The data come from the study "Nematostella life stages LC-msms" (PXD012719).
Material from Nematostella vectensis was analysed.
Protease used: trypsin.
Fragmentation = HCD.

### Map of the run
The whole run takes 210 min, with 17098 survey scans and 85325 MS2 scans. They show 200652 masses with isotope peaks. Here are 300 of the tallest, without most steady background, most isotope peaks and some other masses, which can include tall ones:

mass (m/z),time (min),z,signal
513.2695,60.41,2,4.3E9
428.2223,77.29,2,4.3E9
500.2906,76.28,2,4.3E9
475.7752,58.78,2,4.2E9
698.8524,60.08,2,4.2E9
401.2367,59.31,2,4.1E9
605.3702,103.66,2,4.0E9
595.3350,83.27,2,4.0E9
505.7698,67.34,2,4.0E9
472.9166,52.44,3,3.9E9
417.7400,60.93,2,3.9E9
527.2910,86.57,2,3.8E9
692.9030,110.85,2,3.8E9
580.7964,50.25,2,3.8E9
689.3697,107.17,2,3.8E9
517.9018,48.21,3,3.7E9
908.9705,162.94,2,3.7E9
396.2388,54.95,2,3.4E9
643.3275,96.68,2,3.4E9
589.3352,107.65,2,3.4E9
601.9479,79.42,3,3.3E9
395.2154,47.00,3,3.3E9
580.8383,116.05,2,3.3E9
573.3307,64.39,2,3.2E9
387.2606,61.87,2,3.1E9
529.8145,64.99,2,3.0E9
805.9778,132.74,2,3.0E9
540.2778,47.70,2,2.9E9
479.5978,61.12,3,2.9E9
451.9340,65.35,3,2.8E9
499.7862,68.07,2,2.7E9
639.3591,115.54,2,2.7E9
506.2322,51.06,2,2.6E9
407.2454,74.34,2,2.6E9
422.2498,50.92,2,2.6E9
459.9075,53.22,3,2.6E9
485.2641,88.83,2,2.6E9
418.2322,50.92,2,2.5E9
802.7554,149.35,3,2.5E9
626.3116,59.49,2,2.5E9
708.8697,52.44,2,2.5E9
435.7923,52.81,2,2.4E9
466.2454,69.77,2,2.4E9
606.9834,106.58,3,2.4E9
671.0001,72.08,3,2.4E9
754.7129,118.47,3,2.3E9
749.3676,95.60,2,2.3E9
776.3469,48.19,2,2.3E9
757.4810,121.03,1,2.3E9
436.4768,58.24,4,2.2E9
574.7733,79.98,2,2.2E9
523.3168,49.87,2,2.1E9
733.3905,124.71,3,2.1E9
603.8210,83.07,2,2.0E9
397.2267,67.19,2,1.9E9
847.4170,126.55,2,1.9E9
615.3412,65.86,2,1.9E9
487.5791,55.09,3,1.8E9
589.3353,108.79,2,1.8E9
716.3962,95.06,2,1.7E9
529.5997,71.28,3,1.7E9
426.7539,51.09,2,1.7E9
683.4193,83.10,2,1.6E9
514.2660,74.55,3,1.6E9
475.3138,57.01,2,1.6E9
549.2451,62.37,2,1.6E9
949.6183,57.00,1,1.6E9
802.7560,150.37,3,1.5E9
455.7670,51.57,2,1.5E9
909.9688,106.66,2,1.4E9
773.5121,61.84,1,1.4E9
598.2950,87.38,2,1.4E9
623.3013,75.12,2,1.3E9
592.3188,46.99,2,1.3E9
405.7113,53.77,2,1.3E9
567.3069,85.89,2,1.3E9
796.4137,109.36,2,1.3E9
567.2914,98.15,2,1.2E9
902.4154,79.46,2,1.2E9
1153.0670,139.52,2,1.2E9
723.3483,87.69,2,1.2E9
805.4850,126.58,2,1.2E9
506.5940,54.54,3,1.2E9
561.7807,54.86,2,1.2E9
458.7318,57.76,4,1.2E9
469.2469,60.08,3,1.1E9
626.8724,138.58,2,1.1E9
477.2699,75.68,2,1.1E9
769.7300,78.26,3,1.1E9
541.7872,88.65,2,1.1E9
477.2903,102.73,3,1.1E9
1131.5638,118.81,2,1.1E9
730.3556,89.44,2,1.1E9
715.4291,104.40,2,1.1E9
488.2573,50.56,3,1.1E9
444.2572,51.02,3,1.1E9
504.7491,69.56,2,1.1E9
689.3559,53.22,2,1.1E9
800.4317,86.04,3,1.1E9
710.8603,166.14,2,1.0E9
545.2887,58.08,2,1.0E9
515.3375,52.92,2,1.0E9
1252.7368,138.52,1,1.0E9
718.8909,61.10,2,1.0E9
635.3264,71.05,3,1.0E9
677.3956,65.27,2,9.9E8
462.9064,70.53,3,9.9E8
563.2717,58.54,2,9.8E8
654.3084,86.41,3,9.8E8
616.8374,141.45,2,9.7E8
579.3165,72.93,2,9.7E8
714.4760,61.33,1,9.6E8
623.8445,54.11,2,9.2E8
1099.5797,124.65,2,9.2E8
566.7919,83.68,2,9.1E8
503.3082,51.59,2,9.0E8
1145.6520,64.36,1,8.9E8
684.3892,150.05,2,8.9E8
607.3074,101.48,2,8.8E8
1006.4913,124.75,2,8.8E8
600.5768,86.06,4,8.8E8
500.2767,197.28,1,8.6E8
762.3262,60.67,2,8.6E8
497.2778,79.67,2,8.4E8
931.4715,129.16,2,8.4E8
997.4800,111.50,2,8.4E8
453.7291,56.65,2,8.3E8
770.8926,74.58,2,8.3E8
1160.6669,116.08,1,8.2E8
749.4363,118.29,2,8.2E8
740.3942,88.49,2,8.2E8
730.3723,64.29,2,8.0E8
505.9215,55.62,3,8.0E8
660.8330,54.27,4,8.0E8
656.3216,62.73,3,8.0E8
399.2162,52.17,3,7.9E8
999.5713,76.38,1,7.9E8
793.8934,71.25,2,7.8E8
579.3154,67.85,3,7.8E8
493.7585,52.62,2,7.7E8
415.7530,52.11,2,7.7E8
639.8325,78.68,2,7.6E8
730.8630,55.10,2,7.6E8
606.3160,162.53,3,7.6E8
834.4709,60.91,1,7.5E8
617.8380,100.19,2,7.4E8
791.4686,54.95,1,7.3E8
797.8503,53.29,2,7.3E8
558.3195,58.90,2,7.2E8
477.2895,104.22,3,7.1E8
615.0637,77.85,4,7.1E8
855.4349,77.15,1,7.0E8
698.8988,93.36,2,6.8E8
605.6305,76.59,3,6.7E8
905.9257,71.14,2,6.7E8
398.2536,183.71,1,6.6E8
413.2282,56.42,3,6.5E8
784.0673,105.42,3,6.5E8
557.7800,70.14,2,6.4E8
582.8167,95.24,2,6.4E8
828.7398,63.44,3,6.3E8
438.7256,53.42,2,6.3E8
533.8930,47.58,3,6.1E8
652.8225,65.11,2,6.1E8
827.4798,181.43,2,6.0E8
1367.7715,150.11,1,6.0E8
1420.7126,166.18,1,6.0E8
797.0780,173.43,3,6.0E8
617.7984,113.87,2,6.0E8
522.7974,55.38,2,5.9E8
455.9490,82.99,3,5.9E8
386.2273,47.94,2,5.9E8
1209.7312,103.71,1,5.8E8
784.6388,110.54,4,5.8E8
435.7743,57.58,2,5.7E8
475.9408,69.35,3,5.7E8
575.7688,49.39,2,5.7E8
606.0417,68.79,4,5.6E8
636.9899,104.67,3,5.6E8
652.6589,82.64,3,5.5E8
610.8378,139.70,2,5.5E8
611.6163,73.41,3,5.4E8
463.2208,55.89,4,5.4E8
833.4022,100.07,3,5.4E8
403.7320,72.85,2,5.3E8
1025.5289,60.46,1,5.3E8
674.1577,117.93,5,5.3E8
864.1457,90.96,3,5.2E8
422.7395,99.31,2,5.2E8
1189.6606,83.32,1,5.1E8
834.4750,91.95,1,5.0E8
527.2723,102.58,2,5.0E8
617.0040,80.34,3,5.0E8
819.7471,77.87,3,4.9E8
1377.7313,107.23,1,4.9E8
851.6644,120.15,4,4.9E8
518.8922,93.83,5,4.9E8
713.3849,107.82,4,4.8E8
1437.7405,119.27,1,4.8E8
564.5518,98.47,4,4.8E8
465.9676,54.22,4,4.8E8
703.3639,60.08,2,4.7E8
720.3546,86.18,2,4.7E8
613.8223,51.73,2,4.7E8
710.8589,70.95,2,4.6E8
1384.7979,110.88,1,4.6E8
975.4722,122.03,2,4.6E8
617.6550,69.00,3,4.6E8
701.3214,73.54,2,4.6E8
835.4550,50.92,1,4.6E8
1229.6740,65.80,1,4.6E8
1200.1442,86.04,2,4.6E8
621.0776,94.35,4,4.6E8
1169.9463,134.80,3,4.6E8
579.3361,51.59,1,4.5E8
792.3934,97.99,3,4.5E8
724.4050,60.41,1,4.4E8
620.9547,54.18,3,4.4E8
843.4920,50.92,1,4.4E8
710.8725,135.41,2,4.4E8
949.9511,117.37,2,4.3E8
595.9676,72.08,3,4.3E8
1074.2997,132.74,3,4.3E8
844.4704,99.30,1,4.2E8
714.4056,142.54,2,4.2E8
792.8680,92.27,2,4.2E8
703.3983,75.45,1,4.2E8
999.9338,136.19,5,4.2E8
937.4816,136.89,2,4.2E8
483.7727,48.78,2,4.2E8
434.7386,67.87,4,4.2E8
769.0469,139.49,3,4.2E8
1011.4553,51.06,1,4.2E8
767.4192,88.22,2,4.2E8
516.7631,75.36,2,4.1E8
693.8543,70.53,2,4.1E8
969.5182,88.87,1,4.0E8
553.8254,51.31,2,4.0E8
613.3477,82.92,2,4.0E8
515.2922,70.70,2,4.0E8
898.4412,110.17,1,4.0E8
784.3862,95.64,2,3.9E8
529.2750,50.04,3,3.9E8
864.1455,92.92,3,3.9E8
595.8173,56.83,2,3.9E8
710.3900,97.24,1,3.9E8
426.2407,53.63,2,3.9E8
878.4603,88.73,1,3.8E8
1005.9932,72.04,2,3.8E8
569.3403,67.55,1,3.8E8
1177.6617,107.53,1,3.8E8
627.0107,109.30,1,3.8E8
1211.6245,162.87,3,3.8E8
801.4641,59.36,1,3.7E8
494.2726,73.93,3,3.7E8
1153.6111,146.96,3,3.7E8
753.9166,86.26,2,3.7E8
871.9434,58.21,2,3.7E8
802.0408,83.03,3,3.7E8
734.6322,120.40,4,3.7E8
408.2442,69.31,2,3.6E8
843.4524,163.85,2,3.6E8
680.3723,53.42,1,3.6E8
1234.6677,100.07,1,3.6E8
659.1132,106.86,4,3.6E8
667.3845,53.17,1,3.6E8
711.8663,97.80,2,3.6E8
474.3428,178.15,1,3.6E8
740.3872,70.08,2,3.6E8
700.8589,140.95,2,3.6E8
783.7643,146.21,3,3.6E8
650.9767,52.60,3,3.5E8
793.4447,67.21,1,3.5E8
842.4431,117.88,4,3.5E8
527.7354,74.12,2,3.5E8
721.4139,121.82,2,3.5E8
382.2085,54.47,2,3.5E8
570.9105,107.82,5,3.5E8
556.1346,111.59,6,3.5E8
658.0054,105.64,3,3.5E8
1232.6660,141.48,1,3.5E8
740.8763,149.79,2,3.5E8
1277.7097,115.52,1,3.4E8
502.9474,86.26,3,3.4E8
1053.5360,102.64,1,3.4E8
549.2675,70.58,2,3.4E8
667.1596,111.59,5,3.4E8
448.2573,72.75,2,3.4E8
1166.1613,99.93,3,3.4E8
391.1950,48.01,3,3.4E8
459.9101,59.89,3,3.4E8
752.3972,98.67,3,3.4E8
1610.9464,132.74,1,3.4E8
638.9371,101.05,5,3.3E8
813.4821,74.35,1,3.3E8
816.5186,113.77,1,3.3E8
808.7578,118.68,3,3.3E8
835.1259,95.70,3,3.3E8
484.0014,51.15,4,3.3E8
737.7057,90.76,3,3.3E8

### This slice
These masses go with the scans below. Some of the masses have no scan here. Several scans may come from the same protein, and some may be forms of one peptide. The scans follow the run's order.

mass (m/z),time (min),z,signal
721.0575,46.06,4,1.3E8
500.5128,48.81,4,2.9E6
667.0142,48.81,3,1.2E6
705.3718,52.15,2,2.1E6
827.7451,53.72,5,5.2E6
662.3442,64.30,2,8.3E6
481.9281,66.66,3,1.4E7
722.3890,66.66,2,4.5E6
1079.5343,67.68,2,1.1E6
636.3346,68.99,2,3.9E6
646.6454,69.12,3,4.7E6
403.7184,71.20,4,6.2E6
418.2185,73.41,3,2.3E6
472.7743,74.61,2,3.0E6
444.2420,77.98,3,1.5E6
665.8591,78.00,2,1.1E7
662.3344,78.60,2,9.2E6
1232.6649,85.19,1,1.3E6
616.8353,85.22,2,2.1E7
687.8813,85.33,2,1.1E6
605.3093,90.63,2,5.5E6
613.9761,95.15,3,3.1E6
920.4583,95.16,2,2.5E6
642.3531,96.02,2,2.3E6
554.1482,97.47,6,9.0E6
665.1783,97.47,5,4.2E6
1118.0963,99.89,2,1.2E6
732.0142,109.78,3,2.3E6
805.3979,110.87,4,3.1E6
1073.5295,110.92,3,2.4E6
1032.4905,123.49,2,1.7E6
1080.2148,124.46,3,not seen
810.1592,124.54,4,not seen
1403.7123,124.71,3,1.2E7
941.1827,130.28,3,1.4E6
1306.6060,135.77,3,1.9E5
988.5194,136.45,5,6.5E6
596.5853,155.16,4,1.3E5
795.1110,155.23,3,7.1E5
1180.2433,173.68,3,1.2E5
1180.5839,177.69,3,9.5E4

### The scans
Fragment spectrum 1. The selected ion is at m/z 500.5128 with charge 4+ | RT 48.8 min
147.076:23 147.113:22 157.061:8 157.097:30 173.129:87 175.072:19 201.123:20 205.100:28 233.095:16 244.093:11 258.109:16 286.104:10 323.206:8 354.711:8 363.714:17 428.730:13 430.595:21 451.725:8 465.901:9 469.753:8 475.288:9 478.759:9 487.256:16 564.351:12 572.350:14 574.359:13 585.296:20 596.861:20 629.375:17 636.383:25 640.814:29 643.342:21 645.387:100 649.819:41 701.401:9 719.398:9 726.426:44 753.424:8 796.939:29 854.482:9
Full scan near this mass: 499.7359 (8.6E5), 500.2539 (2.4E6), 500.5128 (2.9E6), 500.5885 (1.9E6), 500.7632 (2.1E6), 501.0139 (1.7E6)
Ion assignments:
y1: 147.113
y5: 572.350
y6: 629.375
y7: 726.426
y7++: 363.714
y8: 854.482
y11++: 596.861
y12++: 645.387
y12+++: 430.595
y14++: 753.424
y15++: 796.939
b2: 175.072
y7-H2O++: 354.711
y12-H2O++: 636.383
y13-NH3++: 701.401
b2-H2O: 157.061
b3-H2O: 258.109
a2: 147.076
int. TM-CO: 205.100
int. TM: 233.095
int. PPK: 323.206
int. PPKIQ: 564.351
Top hit: SSTMSSEPPKIQPGTARPK [99%]

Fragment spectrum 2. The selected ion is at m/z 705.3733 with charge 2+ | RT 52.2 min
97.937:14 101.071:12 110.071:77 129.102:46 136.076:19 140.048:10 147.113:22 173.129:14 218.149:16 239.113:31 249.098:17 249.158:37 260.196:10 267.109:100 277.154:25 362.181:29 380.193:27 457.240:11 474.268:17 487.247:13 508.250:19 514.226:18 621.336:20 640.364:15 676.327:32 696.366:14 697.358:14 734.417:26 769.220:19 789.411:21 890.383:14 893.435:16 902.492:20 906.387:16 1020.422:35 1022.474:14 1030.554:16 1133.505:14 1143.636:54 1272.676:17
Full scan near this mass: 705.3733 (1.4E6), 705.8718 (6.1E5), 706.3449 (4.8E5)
Ion assignments:
y1: 147.113
y2: 218.149
y4: 474.268
y6: 676.327
y7: 789.411
y8: 902.492
y9: 1030.554
y10: 1143.636
y11: 1272.676
b2: 267.109
b3: 380.193
b4: 508.250
b5: 621.336
b6: 734.417
y1-H2O: 129.102
y4-NH3: 457.240
b2-H2O: 249.098
b3-H2O: 362.181
a2: 239.113
precursor-H2O++: 696.366
Q immonium: 101.071
H immonium: 110.071
Top hit: HEIQLISDQQAK [99%]

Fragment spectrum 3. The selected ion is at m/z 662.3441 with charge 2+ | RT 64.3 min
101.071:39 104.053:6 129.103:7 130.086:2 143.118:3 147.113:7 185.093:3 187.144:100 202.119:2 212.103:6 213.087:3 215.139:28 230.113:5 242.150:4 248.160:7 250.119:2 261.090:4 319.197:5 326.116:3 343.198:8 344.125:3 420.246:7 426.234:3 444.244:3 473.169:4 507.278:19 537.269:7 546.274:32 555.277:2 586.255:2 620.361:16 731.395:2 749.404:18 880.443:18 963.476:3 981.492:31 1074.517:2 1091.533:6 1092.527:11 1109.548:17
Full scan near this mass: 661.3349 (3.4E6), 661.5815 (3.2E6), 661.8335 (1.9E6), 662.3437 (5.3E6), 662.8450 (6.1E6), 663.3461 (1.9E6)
Ion assignments:
y1: 147.113
y2: 248.160
y3: 319.197
y4: 420.246
y5: 507.278
y6: 620.361
y7: 749.404
y8: 880.443
y9: 981.492
y10: 1109.548
y10++: 555.277
b2: 215.139
b3: 343.198
b4: 444.244
y1-H2O: 129.103
y1-NH3: 130.086
y7-H2O: 731.395
y9-H2O: 963.476
y10-H2O: 1091.533
y10-NH3: 1092.527
y10-H2O++: 546.274
b4-H2O: 426.234
a2: 187.144
int. QT-CO: 202.119
int. QT-H2O: 212.103
int. QT: 230.113
int. LQ: 242.150
int. ME: 261.090
Q immonium: 101.071
M immonium: 104.053
Top hit: TLQTMELSTATK [99%]

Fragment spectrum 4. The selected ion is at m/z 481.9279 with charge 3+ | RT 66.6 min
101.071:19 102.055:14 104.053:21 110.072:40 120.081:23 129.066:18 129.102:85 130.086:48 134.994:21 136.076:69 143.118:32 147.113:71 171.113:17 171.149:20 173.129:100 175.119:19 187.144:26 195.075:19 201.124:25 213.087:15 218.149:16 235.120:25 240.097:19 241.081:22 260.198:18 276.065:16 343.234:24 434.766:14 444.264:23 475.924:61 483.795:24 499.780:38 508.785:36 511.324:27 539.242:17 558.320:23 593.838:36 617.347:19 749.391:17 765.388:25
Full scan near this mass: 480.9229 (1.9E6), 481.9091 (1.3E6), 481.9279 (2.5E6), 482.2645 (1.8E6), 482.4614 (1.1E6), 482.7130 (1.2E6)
Ion assignments:
y1: 147.113
y2: 260.198
y3++: 187.144
y5: 617.347
y8++: 444.264
y9++: 508.785
y10++: 558.320
y11++: 593.838
y1-H2O: 129.102
y1-NH3: 130.086
y9-H2O++: 499.780
b2-H2O: 240.097
b2-NH3: 241.081
b5-H2O: 539.242
a1: 101.071
precursor-H2O+++: 475.924
E immonium: 102.055
Top hit: QEAVEAAKDELLK [99%]

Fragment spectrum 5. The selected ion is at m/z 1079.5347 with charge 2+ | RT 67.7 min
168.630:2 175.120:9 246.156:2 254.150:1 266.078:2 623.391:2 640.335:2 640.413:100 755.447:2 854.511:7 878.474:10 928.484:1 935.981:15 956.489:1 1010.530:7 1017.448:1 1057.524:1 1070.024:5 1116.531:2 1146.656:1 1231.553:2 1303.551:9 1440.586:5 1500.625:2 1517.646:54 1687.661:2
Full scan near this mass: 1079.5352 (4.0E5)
Ion assignments: no assignments
Top hit: not identified

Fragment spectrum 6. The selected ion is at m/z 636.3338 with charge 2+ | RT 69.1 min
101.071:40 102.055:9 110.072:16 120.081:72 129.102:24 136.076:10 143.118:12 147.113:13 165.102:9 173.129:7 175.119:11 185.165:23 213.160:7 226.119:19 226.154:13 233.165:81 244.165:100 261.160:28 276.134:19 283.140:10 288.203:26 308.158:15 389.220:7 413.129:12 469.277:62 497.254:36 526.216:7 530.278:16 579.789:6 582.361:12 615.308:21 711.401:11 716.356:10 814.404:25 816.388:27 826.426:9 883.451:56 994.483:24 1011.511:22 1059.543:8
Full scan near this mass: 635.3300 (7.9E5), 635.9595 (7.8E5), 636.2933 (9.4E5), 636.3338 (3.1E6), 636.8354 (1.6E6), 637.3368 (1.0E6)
Ion assignments:
y1: 147.113
y2: 244.165
y4: 469.277
y5: 582.361
y6: 711.401
y7: 826.426
y8: 883.451
y9: 1011.511
y10++: 579.789
b2: 261.160
b3: 389.220
y1-H2O: 129.102
y2-H2O: 226.154
y9-NH3: 994.483
y9-H2O++: 497.254
a2: 233.165
int. PQ: 226.119
int. FQ: 276.134
Q immonium: 101.071
E immonium: 102.055
F immonium: 120.081
Top hit: IFQGDELPQPK [99%]

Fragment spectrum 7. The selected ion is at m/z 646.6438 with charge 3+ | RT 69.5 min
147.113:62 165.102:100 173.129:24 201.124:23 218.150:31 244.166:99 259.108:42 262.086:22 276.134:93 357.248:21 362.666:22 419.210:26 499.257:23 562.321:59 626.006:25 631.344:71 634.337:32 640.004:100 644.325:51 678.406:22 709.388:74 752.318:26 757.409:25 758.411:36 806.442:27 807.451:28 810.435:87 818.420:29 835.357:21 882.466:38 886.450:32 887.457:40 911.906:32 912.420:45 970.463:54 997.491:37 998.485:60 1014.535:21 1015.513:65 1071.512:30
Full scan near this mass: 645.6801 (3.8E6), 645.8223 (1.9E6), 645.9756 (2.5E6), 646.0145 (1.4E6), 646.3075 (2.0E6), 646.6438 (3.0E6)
Ion assignments:
y1: 147.113
y5: 562.321
y6: 709.388
y7: 810.435
y8: 970.463
y9: 1071.512
Top hit: LPEDHSSVTC[Carbamidomethyl]TFSNTLK selected as M+2 [90%]

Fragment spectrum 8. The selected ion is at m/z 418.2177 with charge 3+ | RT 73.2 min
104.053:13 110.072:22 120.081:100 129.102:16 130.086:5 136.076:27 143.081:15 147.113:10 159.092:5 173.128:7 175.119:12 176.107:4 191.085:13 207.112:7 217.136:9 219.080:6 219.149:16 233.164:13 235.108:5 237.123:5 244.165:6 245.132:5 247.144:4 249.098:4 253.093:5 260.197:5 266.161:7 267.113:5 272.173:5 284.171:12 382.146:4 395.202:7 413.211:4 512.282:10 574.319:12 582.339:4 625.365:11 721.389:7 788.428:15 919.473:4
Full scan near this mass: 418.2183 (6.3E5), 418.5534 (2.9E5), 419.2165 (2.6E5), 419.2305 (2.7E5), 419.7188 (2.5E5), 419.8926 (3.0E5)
Ion assignments: no assignments
Top hit: unassigned

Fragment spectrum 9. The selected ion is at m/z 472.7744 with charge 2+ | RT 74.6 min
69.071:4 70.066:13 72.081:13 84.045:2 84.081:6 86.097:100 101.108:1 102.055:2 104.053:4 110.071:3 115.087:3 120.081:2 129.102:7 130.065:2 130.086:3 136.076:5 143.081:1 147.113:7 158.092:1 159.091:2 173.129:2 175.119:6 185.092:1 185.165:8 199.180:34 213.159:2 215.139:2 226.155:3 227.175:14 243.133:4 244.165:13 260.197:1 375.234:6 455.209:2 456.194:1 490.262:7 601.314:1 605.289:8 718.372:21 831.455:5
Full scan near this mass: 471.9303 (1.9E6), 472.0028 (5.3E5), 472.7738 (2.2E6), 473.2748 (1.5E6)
Ion assignments:
y1: 175.119
y3: 375.234
y4: 490.262
y5: 605.289
y6: 718.372
y7: 831.455
b2: 227.175
y1-NH3: 158.092
a2: 199.180
L/I immonium: 86.097
Top hit: ILLDDSIR [99%]

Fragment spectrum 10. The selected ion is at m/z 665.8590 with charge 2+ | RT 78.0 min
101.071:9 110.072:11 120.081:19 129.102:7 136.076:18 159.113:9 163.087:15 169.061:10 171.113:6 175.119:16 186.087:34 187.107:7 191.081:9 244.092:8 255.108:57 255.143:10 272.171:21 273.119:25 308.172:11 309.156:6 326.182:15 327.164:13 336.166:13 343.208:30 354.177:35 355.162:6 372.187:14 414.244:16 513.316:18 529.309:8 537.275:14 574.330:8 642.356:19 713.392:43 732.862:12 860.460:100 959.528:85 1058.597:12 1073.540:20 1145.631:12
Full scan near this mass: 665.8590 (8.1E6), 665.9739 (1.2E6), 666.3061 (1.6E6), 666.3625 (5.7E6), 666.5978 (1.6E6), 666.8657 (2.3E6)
Ion assignments:
y1: 175.119
y2: 272.171
y3: 343.208
y4: 414.244
y5: 513.316
y6: 642.356
y7: 713.392
y8: 860.460
y9: 959.528
y10: 1058.597
y11: 1145.631
b2: 186.087
b3: 273.119
b4: 372.187
y2-NH3: 255.143
y3-NH3: 326.182
b2-NH3: 169.061
b3-H2O: 255.108
b4-H2O: 354.177
b4-NH3: 355.162
int. SV-CO: 159.113
int. VA: 171.113
int. SV: 187.107
F immonium: 120.081
Top hit: ANSVVFAEVAAPR [99%]

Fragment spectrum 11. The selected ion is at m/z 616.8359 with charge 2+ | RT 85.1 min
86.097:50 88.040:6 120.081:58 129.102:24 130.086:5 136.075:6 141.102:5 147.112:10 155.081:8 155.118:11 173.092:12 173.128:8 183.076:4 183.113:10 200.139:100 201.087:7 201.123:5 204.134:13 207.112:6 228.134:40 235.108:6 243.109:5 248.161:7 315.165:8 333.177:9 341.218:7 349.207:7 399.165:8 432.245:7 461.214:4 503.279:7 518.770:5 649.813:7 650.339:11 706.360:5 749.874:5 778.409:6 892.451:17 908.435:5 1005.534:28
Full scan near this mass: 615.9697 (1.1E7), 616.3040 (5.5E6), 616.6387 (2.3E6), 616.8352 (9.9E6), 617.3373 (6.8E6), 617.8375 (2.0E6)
Ion assignments:
y1: 147.112
y2: 204.134
y3: 333.177
y4: 432.245
y5: 503.279
y7: 778.409
y8: 892.451
y9: 1005.534
b2: 228.134
b3: 341.218
y1-H2O: 129.102
y1-NH3: 130.086
y3-H2O: 315.165
a2: 200.139
int. NQ: 243.109
int. NQFA: 461.214
L/I immonium: 86.097
F immonium: 120.081
Top hit: NILNQFAVEGK [99%]

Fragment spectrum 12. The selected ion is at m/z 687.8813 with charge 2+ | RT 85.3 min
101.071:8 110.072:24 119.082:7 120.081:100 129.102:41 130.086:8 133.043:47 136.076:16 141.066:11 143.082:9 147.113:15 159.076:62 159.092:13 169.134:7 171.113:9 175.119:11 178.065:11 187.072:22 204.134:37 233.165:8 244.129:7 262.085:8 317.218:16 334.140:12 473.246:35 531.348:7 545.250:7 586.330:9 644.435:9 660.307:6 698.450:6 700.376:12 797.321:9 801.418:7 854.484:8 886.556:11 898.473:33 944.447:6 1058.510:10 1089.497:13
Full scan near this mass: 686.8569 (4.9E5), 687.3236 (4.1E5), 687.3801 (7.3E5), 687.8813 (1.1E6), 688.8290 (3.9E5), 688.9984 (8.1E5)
Ion assignments:
y1: 147.113
y2: 204.134
y3: 317.218
y5: 531.348
y6: 644.435
y8: 886.556
b8: 944.447
y1-H2O: 129.102
y1-NH3: 130.086
Top hit: DEDKELITIIGK selected as M+1 [99%]

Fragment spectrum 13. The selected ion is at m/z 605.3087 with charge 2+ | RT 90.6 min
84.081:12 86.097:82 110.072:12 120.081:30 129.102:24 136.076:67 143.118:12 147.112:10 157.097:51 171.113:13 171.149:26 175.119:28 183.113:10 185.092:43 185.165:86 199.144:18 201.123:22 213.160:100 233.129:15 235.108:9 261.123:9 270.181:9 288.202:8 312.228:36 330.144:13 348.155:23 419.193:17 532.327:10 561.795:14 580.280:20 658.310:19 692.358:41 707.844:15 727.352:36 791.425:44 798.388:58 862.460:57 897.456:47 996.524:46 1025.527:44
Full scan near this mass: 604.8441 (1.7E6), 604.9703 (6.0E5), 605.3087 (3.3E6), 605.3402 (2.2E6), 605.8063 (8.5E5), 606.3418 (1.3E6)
Ion assignments:
y1: 175.119
y2: 288.202
y4: 532.327
y5: 692.358
y6: 791.425
y7: 862.460
y8: 1025.527
y9++: 561.795
b2: 185.092
b3: 348.155
b4: 419.193
b3-H2O: 330.144
a2: 157.097
int. AV-CO: 143.118
int. AV: 171.113
int. PY-CO: 233.129
int. YA: 235.108
int. PY: 261.123
L/I immonium: 86.097
Y immonium: 136.076
Top hit: SPYAVC[Carbamidomethyl]MLIR [99%]
Likely also present: VIVVAFANYGR (2+, m/z 604.84): b2 213.160, b3 312.228, y5 580.280, y6 727.352, y7 798.388, y8 897.456, y9 996.524

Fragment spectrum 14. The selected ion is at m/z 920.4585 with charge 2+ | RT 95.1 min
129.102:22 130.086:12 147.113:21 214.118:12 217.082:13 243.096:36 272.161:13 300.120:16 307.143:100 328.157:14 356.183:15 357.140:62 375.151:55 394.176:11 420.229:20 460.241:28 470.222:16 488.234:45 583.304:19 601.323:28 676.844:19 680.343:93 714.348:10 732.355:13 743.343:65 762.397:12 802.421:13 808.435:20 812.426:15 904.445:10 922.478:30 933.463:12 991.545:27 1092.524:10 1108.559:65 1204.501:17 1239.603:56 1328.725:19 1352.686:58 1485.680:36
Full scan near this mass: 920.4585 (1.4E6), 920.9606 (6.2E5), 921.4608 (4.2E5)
Ion assignments:
y1: 147.113
y2: 307.143
y3: 420.229
y5: 680.343
y6: 808.435
y7: 922.478
y8: 1108.559
y9: 1239.603
y10: 1352.686
y10++: 676.844
y13++: 812.426
b2: 217.082
b4: 375.151
b5: 488.234
b6: 601.323
b7: 732.355
y1-H2O: 129.102
y1-NH3: 130.086
b3-H2O: 300.120
b4-H2O: 357.140
b5-H2O: 470.222
b6-H2O: 583.304
b7-H2O: 714.348
a5: 460.241
int. TGI: 272.161
Top hit: DTTGILMWNKPYIC[Carbamidomethyl]K [99%]

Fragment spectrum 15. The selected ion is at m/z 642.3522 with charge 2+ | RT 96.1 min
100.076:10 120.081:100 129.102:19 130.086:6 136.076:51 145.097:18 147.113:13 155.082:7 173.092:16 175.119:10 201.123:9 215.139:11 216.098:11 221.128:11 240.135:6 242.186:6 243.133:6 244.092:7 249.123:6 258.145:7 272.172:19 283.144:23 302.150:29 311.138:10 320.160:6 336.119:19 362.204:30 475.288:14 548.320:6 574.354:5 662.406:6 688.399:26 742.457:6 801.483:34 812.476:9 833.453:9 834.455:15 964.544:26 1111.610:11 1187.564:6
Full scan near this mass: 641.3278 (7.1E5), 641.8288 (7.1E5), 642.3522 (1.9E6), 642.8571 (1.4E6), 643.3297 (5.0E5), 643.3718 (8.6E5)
Ion assignments:
y1: 147.113
y3: 362.204
y4: 475.288
y5: 574.354
y6: 688.399
y7: 801.483
y8: 964.544
y9: 1111.610
b2: 173.092
b3: 320.160
y1-H2O: 129.102
y1-NH3: 130.086
y2-NH3: 258.145
b2-H2O: 155.082
b3-H2O: 302.150
a2: 145.097
int. LS: 201.123
int. SQ: 216.098
int. TF-CO: 221.128
int. TF: 249.123
int. FY-CO: 283.144
int. FY: 311.138
F immonium: 120.081
Y immonium: 136.076
Top hit: ATFYLNVLSQK [99%]

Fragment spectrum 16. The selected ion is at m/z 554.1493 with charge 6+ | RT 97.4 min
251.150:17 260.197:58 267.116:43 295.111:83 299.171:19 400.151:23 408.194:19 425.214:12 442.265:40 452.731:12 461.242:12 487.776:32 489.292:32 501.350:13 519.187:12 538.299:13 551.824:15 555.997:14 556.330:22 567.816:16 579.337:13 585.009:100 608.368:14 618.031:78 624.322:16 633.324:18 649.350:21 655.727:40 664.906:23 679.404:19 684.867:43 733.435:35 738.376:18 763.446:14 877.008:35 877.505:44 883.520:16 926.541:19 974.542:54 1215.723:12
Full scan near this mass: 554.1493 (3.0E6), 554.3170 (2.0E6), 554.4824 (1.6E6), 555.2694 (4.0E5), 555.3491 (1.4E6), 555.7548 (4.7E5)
Ion assignments:
y4: 501.350
y6: 763.446
y8: 974.542
y8++: 487.776
y9++: 551.824
y10: 1215.723
y10++: 608.368
y11++: 664.906
y12++: 733.435
y12+++: 489.292
y14+++: 555.997
y15++: 877.008
y15+++: 585.009
y16++: 926.541
y16+++: 618.031
y17+++: 655.727
y18+++: 679.404
b3: 299.171
b7-NH3: 738.376
b9-H2O++: 461.242
b13-H2O++: 633.324
int. LH: 251.150
int. SSLH: 425.214
int. VVDK: 442.265
y14+++ isotope: 556.330
y15++ isotope: 877.505
Top hit: QAVVDKNPSVSSAALVSSLHLLKPNFDVVKR selected as M+1 [85%]; alternatively none of these [15%]

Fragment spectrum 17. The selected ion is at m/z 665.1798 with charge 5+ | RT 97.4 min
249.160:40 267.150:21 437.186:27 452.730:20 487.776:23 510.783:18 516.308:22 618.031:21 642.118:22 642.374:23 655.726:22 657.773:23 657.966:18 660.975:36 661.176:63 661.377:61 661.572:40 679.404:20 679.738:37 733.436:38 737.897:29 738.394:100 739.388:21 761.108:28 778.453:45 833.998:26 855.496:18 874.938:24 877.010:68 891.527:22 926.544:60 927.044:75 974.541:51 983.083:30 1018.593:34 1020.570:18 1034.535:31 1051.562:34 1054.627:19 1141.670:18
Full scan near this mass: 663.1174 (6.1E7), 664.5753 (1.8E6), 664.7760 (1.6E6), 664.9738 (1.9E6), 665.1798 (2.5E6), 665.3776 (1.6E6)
Ion assignments:
y8: 974.541
y8++: 487.776
y12++: 733.436
y15++: 877.010
y16++: 926.544
y16+++: 618.031
y17++: 983.083
y17+++: 655.726
y18+++: 679.404
y21+++: 761.108
y24+++: 855.496
precursor-H2O^5: 660.975
precursor-NH3^5: 661.176
precursor-NH3^5 isotope: 661.377
precursor-NH3^5 2nd isotope: 661.572
y18+++ isotope: 679.738
y16++ isotope: 927.044
Top hit: QAVVDKNPSVSSAALVSSLHLLKPNFDVVKR selected as M+3 [85%]; alternatively none of these [15%]

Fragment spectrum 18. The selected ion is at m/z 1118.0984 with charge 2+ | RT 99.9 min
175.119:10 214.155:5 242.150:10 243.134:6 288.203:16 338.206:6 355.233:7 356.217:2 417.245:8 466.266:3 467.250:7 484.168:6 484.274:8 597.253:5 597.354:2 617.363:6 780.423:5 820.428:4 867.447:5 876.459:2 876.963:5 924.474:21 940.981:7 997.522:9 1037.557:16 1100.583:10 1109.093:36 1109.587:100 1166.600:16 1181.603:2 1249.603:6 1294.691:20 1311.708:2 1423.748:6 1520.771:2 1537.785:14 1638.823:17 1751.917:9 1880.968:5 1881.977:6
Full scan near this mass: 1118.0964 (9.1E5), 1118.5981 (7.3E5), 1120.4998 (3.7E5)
Ion assignments:
y1: 175.119
y2: 288.203
y3: 417.245
y5: 617.363
y6: 780.423
y7: 867.447
y8: 924.474
y9: 1037.557
y10: 1166.600
y11: 1294.691
y12: 1423.748
y13: 1537.785
y14: 1638.823
y15: 1751.917
y15++: 876.459
y16: 1880.968
y16++: 940.981
y17++: 997.522
b2: 242.150
b3: 355.233
b4: 484.274
b5: 597.354
b11: 1311.708
y13-NH3: 1520.771
b3-NH3: 338.206
b4-H2O: 466.266
b4-NH3: 467.250
b10-NH3: 1181.603
a2: 214.155
precursor-H2O++: 1109.093
precursor-NH3++: 1109.587
int. LE: 243.134
int. LLE: 356.217
y16 isotope: 1881.977
Top hit: QLLELTNEKELGSYTVEIR [99%]

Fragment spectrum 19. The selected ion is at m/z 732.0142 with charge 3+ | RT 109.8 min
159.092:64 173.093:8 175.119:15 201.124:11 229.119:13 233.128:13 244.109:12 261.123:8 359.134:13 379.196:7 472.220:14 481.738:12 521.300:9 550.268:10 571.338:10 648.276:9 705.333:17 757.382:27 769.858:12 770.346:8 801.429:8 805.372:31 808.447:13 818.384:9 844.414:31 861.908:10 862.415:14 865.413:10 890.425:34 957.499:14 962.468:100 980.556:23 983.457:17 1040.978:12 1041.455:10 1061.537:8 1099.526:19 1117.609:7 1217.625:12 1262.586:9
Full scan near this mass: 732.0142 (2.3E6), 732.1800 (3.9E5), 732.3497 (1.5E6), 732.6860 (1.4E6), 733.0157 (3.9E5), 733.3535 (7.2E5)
Ion assignments:
y1: 175.119
y6: 757.382
y6++: 379.196
y7: 844.414
y8: 957.499
y10: 1217.625
Top hit: AMESVVGGDMPYLSPNELER [90%]

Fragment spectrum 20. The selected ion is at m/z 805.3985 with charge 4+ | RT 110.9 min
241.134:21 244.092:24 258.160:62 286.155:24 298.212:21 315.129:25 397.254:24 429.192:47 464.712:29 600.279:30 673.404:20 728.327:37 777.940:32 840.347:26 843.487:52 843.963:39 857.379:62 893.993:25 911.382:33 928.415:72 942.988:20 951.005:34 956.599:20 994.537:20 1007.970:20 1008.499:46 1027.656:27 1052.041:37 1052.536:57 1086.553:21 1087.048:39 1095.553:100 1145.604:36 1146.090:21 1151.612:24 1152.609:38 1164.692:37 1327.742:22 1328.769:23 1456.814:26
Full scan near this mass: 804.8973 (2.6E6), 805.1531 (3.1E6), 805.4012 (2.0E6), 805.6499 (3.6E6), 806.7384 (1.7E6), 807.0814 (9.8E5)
Ion assignments:
y3: 397.254
y5: 673.404
y8: 956.599
y10: 1164.692
y11: 1327.742
y13++: 777.940
y15++: 893.993
y16++: 951.005
y18++: 1052.041
y19++: 1095.553
b2: 286.155
b5: 600.279
b6: 728.327
b7: 857.379
b8: 928.415
y19-H2O++: 1086.553
y19-NH3++: 1087.048
b7-NH3: 840.347
b8-NH3: 911.382
a2: 258.160
int. NE: 244.092
int. NEA: 315.129
y18++ isotope: 1052.536
Top hit: WVNEAQEAVSSDNTMVQYHALGLLYHIK selected as M+2 [98%]

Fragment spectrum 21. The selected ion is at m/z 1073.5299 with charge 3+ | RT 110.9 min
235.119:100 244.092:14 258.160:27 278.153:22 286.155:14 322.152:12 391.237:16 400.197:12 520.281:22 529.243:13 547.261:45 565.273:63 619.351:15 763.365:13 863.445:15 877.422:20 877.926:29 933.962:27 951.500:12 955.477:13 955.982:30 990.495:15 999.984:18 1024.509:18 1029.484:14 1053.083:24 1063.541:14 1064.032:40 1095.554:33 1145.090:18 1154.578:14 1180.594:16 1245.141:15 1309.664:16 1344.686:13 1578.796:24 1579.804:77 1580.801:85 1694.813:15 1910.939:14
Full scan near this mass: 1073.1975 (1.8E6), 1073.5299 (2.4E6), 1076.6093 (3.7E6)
Ion assignments:
y19++: 1095.554
y20++: 1145.090
y21++: 1180.594
y22++: 1245.141
y24++: 1344.686
b2: 286.155
b3: 400.197
b4: 529.243
a2: 258.160
Top hit: WVNEAQEAVSSDNTMVQYHALGLLYHIK selected as M+2 [85%]; alternatively none of these [15%]

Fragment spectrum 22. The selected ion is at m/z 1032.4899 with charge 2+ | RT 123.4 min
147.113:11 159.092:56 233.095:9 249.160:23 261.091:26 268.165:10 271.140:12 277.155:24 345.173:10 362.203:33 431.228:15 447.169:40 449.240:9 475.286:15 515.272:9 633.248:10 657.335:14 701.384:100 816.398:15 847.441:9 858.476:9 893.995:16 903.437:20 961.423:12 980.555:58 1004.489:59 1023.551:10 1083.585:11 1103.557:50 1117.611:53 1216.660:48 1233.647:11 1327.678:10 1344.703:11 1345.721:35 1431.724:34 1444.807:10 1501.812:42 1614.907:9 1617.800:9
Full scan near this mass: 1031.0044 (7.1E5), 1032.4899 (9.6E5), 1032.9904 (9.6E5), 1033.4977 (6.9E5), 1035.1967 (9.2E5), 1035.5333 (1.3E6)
Ion assignments:
y1: 147.113
y3: 362.203
y4: 475.286
y6: 701.384
y8: 903.437
y9: 1004.489
y10: 1103.557
y12: 1344.703
y13: 1431.724
y14: 1617.800
b2: 261.091
b3: 447.169
b4: 633.248
b7: 961.423
y3-NH3: 345.173
y12-NH3: 1327.678
a2: 233.095
W immonium: 159.092
Top hit: MEWWSQLVTSDPEINTK [99%]

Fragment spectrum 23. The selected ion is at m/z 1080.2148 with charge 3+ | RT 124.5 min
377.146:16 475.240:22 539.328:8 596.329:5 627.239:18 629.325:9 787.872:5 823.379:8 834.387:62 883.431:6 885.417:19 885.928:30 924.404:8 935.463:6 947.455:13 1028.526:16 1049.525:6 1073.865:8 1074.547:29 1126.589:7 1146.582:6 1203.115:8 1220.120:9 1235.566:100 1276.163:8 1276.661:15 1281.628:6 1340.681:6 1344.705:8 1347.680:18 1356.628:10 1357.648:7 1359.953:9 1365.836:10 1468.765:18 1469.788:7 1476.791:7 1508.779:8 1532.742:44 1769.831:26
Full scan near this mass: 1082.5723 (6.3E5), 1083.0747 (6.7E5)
Ion assignments:
y3: 475.240
y6: 834.387
y7: 947.455
y14: 1769.831
y14++: 885.417
y21++: 1276.163
b10: 1028.526
b14: 1468.765
precursor-H2O+++: 1073.865
y21++ isotope: 1276.661
Top hit: ESAEAAKIDLLDLVPVTEQMHIPFDYHR selected as M+1 [50%]; alternatively none of these [50%]

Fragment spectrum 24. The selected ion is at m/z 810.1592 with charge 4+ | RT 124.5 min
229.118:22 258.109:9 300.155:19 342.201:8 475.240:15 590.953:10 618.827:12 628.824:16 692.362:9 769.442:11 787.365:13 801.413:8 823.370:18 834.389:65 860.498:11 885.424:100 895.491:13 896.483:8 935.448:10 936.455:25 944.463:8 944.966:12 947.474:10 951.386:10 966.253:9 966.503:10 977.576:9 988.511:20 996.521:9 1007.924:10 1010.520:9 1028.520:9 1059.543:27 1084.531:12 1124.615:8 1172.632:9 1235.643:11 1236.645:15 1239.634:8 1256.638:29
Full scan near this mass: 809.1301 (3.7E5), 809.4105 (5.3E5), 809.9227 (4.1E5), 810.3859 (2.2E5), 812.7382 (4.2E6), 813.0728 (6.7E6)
Ion assignments:
y3: 475.240
y6: 834.389
y7: 947.474
y8: 1084.531
y12++: 787.365
y14++: 885.424
b10: 1028.520
b12: 1256.638
b12++: 628.824
b10-H2O: 1010.520
int. ID: 229.118
int. EQ: 258.109
int. IDL: 342.201
Top hit: ESAEAAKIDLLDLVPVTEQMHIPFDYHR [90%]

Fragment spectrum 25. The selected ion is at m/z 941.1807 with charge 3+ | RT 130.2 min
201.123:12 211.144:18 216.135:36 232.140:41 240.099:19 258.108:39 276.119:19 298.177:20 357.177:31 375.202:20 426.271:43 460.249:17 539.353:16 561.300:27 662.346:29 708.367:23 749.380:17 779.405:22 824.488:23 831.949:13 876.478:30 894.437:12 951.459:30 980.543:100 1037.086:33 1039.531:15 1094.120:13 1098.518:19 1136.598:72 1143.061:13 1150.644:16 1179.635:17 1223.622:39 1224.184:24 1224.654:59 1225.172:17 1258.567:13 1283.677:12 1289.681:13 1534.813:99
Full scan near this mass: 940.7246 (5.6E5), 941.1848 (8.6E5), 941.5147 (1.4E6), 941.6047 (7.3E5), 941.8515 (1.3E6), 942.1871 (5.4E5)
Ion assignments:
y2: 232.140
y4: 460.249
y5: 561.300
y6: 662.346
y8: 876.478
y9: 1039.531
y10: 1136.598
y11: 1223.622
y14: 1534.813
y15++: 831.949
y18++: 980.543
y19++: 1037.086
y21++: 1150.644
y22++: 1224.184
b3: 276.119
b7: 749.380
b3-H2O: 258.108
b4-H2O: 357.177
int. TV: 201.123
int. LP: 211.144
int. SK: 216.135
int. PLS: 298.177
int. FNL: 375.202
int. PLSK: 426.271
Top hit: SSTVFNLLPLSKPTLSPYTLTTLDGR [99%]

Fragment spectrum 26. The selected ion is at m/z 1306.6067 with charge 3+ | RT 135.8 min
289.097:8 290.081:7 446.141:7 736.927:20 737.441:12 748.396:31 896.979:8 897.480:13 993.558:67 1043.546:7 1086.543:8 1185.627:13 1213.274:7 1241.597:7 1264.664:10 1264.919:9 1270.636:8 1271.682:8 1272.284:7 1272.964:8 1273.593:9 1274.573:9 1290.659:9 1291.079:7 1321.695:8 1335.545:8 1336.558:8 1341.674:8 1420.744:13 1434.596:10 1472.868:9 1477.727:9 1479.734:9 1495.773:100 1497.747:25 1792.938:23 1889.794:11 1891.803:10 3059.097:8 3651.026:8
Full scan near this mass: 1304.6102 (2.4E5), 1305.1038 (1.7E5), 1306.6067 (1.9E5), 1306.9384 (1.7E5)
Ion assignments:
y9: 993.558
y13: 1495.773
y13++: 748.396
y16: 1792.938
y16++: 896.979
b12: 1335.545
b13: 1434.596
int. C[Carbamidomethyl]Q: 289.097
int. EC[Carbamidomethyl]: 290.081
y16++ isotope: 897.480
b12 isotope: 1336.558
Top hit: VEMDPSDGEFEVVC[Carbamidomethyl]QIEC[Carbamidomethyl]PSLPYNQPGTTYTLIK selected as M+1 [60%]; alternatively none of these [40%]

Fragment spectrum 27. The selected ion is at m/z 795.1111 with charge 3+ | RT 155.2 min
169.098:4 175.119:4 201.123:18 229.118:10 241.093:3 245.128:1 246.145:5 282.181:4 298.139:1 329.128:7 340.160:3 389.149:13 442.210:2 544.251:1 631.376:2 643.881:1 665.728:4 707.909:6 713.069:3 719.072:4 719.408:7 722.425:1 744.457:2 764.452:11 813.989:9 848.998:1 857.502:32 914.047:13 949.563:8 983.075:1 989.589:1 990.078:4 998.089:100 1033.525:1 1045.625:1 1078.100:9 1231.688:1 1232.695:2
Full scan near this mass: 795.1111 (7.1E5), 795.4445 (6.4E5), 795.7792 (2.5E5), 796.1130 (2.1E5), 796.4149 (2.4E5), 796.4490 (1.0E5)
Ion assignments:
y1: 175.119
y11++: 643.881
y12++: 707.909
y13++: 764.452
y14++: 813.989
y15++: 857.502
y16++: 914.047
y17++: 949.563
y18++: 998.089
y18+++: 665.728
y19++: 1078.100
y19+++: 719.072
b2: 229.118
b3: 389.149
y6-NH3: 722.425
a2: 201.123
int. PA: 169.098
int. PAI: 282.181
int. C[Carbamidomethyl]PA: 329.128
int. LC[Carbamidomethyl]PA: 442.210
y19+++ isotope: 719.408
Top hit: DLC[Carbamidomethyl]PAISVLQLFLSSPRPTLR [99%]

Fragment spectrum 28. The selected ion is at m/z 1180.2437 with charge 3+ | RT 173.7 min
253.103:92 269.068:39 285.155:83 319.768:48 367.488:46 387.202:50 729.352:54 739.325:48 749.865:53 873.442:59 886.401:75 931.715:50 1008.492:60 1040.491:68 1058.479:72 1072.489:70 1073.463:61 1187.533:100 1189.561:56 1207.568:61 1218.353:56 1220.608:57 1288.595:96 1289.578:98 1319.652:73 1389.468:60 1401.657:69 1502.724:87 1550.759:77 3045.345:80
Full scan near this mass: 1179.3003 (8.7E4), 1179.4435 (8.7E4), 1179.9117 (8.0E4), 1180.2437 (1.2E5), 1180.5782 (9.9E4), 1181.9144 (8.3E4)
Ion assignments:
y6: 739.325
y7: 886.401
y9: 1058.479
y10: 1187.533
y11: 1288.595
y12: 1401.657
y13: 1502.724
b6: 729.352
b10: 1220.608
b11: 1319.652
b14: 1550.759
y9-H2O: 1040.491
y23-H2O++: 1207.568
y24-NH3++: 1289.578
Top hit: DLTVHYTIYNVGSSPAFAVTLTETAFDENSFK selected as M+1 [90%]

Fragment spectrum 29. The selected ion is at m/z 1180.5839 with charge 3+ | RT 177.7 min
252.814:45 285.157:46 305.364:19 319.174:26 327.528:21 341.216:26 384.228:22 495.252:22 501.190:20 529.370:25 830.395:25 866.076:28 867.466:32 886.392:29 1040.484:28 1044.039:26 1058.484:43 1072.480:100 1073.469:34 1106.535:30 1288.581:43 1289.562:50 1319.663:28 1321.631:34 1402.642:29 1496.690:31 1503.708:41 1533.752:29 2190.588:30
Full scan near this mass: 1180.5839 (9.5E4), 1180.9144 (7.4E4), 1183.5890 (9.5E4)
Ion assignments:
y4: 495.252
y7: 886.392
y9: 1058.484
y11: 1288.581
b7: 830.395
b9: 1106.535
b11: 1319.663
y9-H2O: 1040.484
b14-NH3: 1533.752
Top hit: DLTVHYTIYNVGSSPAFAVTLTETAFDENSFK selected as M+2 [60%]; alternatively none of these [40%]

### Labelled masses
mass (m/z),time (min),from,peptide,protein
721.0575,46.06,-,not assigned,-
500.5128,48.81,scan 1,SSTMSSEPPKIQPGTARPK,Uncharacterized protein (A7SFN2)
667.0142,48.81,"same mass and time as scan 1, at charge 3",SSTMSSEPPKIQPGTARPK,Uncharacterized protein (A7SFN2)
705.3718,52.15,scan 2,HEIQLISDQQAK,K Homology domain-containing protein (A7SFJ6)
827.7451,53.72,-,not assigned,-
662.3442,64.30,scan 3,TLQTMELSTATK,K Homology domain-containing protein (A7SFJ6)
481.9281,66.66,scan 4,QEAVEAAKDELLK,K Homology domain-containing protein (A7SFJ6)
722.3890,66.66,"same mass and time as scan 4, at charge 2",QEAVEAAKDELLK,K Homology domain-containing protein (A7SFJ6)
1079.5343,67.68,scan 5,not assigned,-
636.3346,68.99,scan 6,IFQGDELPQPK,GB1/RHD3-type G domain-containing protein (A7RZT7)
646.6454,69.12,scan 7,LPEDHSSVTC[Carbamidomethyl]TFSNTLK selected as M+2,Coatomer subunit gamma (A7S6Q5)
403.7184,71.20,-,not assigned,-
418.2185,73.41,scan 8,not assigned,-
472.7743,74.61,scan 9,ILLDDSIR,GB1/RHD3-type G domain-containing protein (A7RZT7)
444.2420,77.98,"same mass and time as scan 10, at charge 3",ANSVVFAEVAAPR,K Homology domain-containing protein (A7SFJ6)
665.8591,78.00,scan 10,ANSVVFAEVAAPR,K Homology domain-containing protein (A7SFJ6)
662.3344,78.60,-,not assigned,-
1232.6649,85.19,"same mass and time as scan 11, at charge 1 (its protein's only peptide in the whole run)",NILNQFAVEGK,Translocon-associated protein subunit beta (A7SSC3) (rests on one peptide)
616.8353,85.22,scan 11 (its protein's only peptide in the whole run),NILNQFAVEGK,Translocon-associated protein subunit beta (A7SSC3) (rests on one peptide)
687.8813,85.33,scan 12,DEDKELITIIGK selected as M+1,K Homology domain-containing protein (A7SFJ6)
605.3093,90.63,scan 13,SPYAVC[Carbamidomethyl]MLIR,Coatomer subunit gamma (A7S6Q5)
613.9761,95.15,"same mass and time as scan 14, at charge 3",DTTGILMWNKPYIC[Carbamidomethyl]K,GB1/RHD3-type G domain-containing protein (A7RZT7)
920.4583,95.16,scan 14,DTTGILMWNKPYIC[Carbamidomethyl]K,GB1/RHD3-type G domain-containing protein (A7RZT7)
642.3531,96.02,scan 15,ATFYLNVLSQK,Coatomer subunit gamma (A7S6Q5)
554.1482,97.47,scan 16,QAVVDKNPSVSSAALVSSLHLLKPNFDVVKR selected as M+1,Coatomer subunit gamma (A7S6Q5)
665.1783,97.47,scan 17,QAVVDKNPSVSSAALVSSLHLLKPNFDVVKR selected as M+3,Coatomer subunit gamma (A7S6Q5)
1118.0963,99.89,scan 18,QLLELTNEKELGSYTVEIR,K Homology domain-containing protein (A7SFJ6)
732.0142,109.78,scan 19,AMESVVGGDMPYLSPNELER,GB1/RHD3-type G domain-containing protein (A7RZT7)
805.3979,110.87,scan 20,WVNEAQEAVSSDNTMVQYHALGLLYHIK selected as M+2,Coatomer subunit gamma (A7S6Q5)
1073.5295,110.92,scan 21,WVNEAQEAVSSDNTMVQYHALGLLYHIK selected as M+2,Coatomer subunit gamma (A7S6Q5)
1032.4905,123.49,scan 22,MEWWSQLVTSDPEINTK,Nuclear migration protein nudC (A7RPB6)
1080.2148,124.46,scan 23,ESAEAAKIDLLDLVPVTEQMHIPFDYHR selected as M+1 (uncertain),"K Homology domain-containing protein (A7SFJ6), if the peptide is right"
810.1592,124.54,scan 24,ESAEAAKIDLLDLVPVTEQMHIPFDYHR,K Homology domain-containing protein (A7SFJ6)
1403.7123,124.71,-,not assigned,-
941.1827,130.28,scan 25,SSTVFNLLPLSKPTLSPYTLTTLDGR,MRH domain-containing protein (A7RPB2)
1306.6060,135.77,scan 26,VEMDPSDGEFEVVC[Carbamidomethyl]QIEC[Carbamidomethyl]PSLPYNQPGTTYTLIK selected as M+1 (uncertain),"Coatomer subunit gamma (A7S6Q5), if the peptide is right"
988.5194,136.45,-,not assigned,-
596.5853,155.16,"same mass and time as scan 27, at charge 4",DLC[Carbamidomethyl]PAISVLQLFLSSPRPTLR,Coatomer subunit gamma (A7S6Q5)
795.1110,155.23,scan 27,DLC[Carbamidomethyl]PAISVLQLFLSSPRPTLR,Coatomer subunit gamma (A7S6Q5)
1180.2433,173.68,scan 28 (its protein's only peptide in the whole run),DLTVHYTIYNVGSSPAFAVTLTETAFDENSFK selected as M+1,Translocon-associated protein subunit beta (A7SSC3) (rests on one peptide)
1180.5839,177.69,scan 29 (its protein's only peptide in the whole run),DLTVHYTIYNVGSSPAFAVTLTETAFDENSFK selected as M+2 (uncertain),"Translocon-associated protein subunit beta (A7SSC3), if the peptide is right (rests on one peptide)"

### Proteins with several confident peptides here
- Scans 2, 3, 4, 10, 12, 18 and 24: 7 peptides of K Homology domain-containing protein (NEMVEDRAFT_v1g211503, A7SFJ6). These scans cover residues 153-164, 189-200, 340-352, 614-632, 667-691 and 848-875 of its 1175 residues. Scan 23 may belong here too.
- Scans 6, 9, 14 and 19: 4 peptides of GB1/RHD3-type G domain-containing protein (NEMVEDRAFT_v1g99345, A7RZT7). These scans cover residues 28-35, 92-106, 308-318 and 343-362 of its 514 residues.
- Scans 7, 13, 15, 16, 17, 20, 21 and 27: 6 peptides of Coatomer subunit gamma (NEMVEDRAFT_v1g186367, A7S6Q5). These scans cover residues 146-204, 225-234, 284-304, 528-538 and 720-736 of its 881 residues. Scan 26 may belong here too.
- Scans 11 and 28: 2 peptides of Translocon-associated protein subunit beta (NEMVEDRAFT_v1g247094, A7SSC3). These scans cover residues 32-74 of its 187 residues. Scan 29 may belong here too.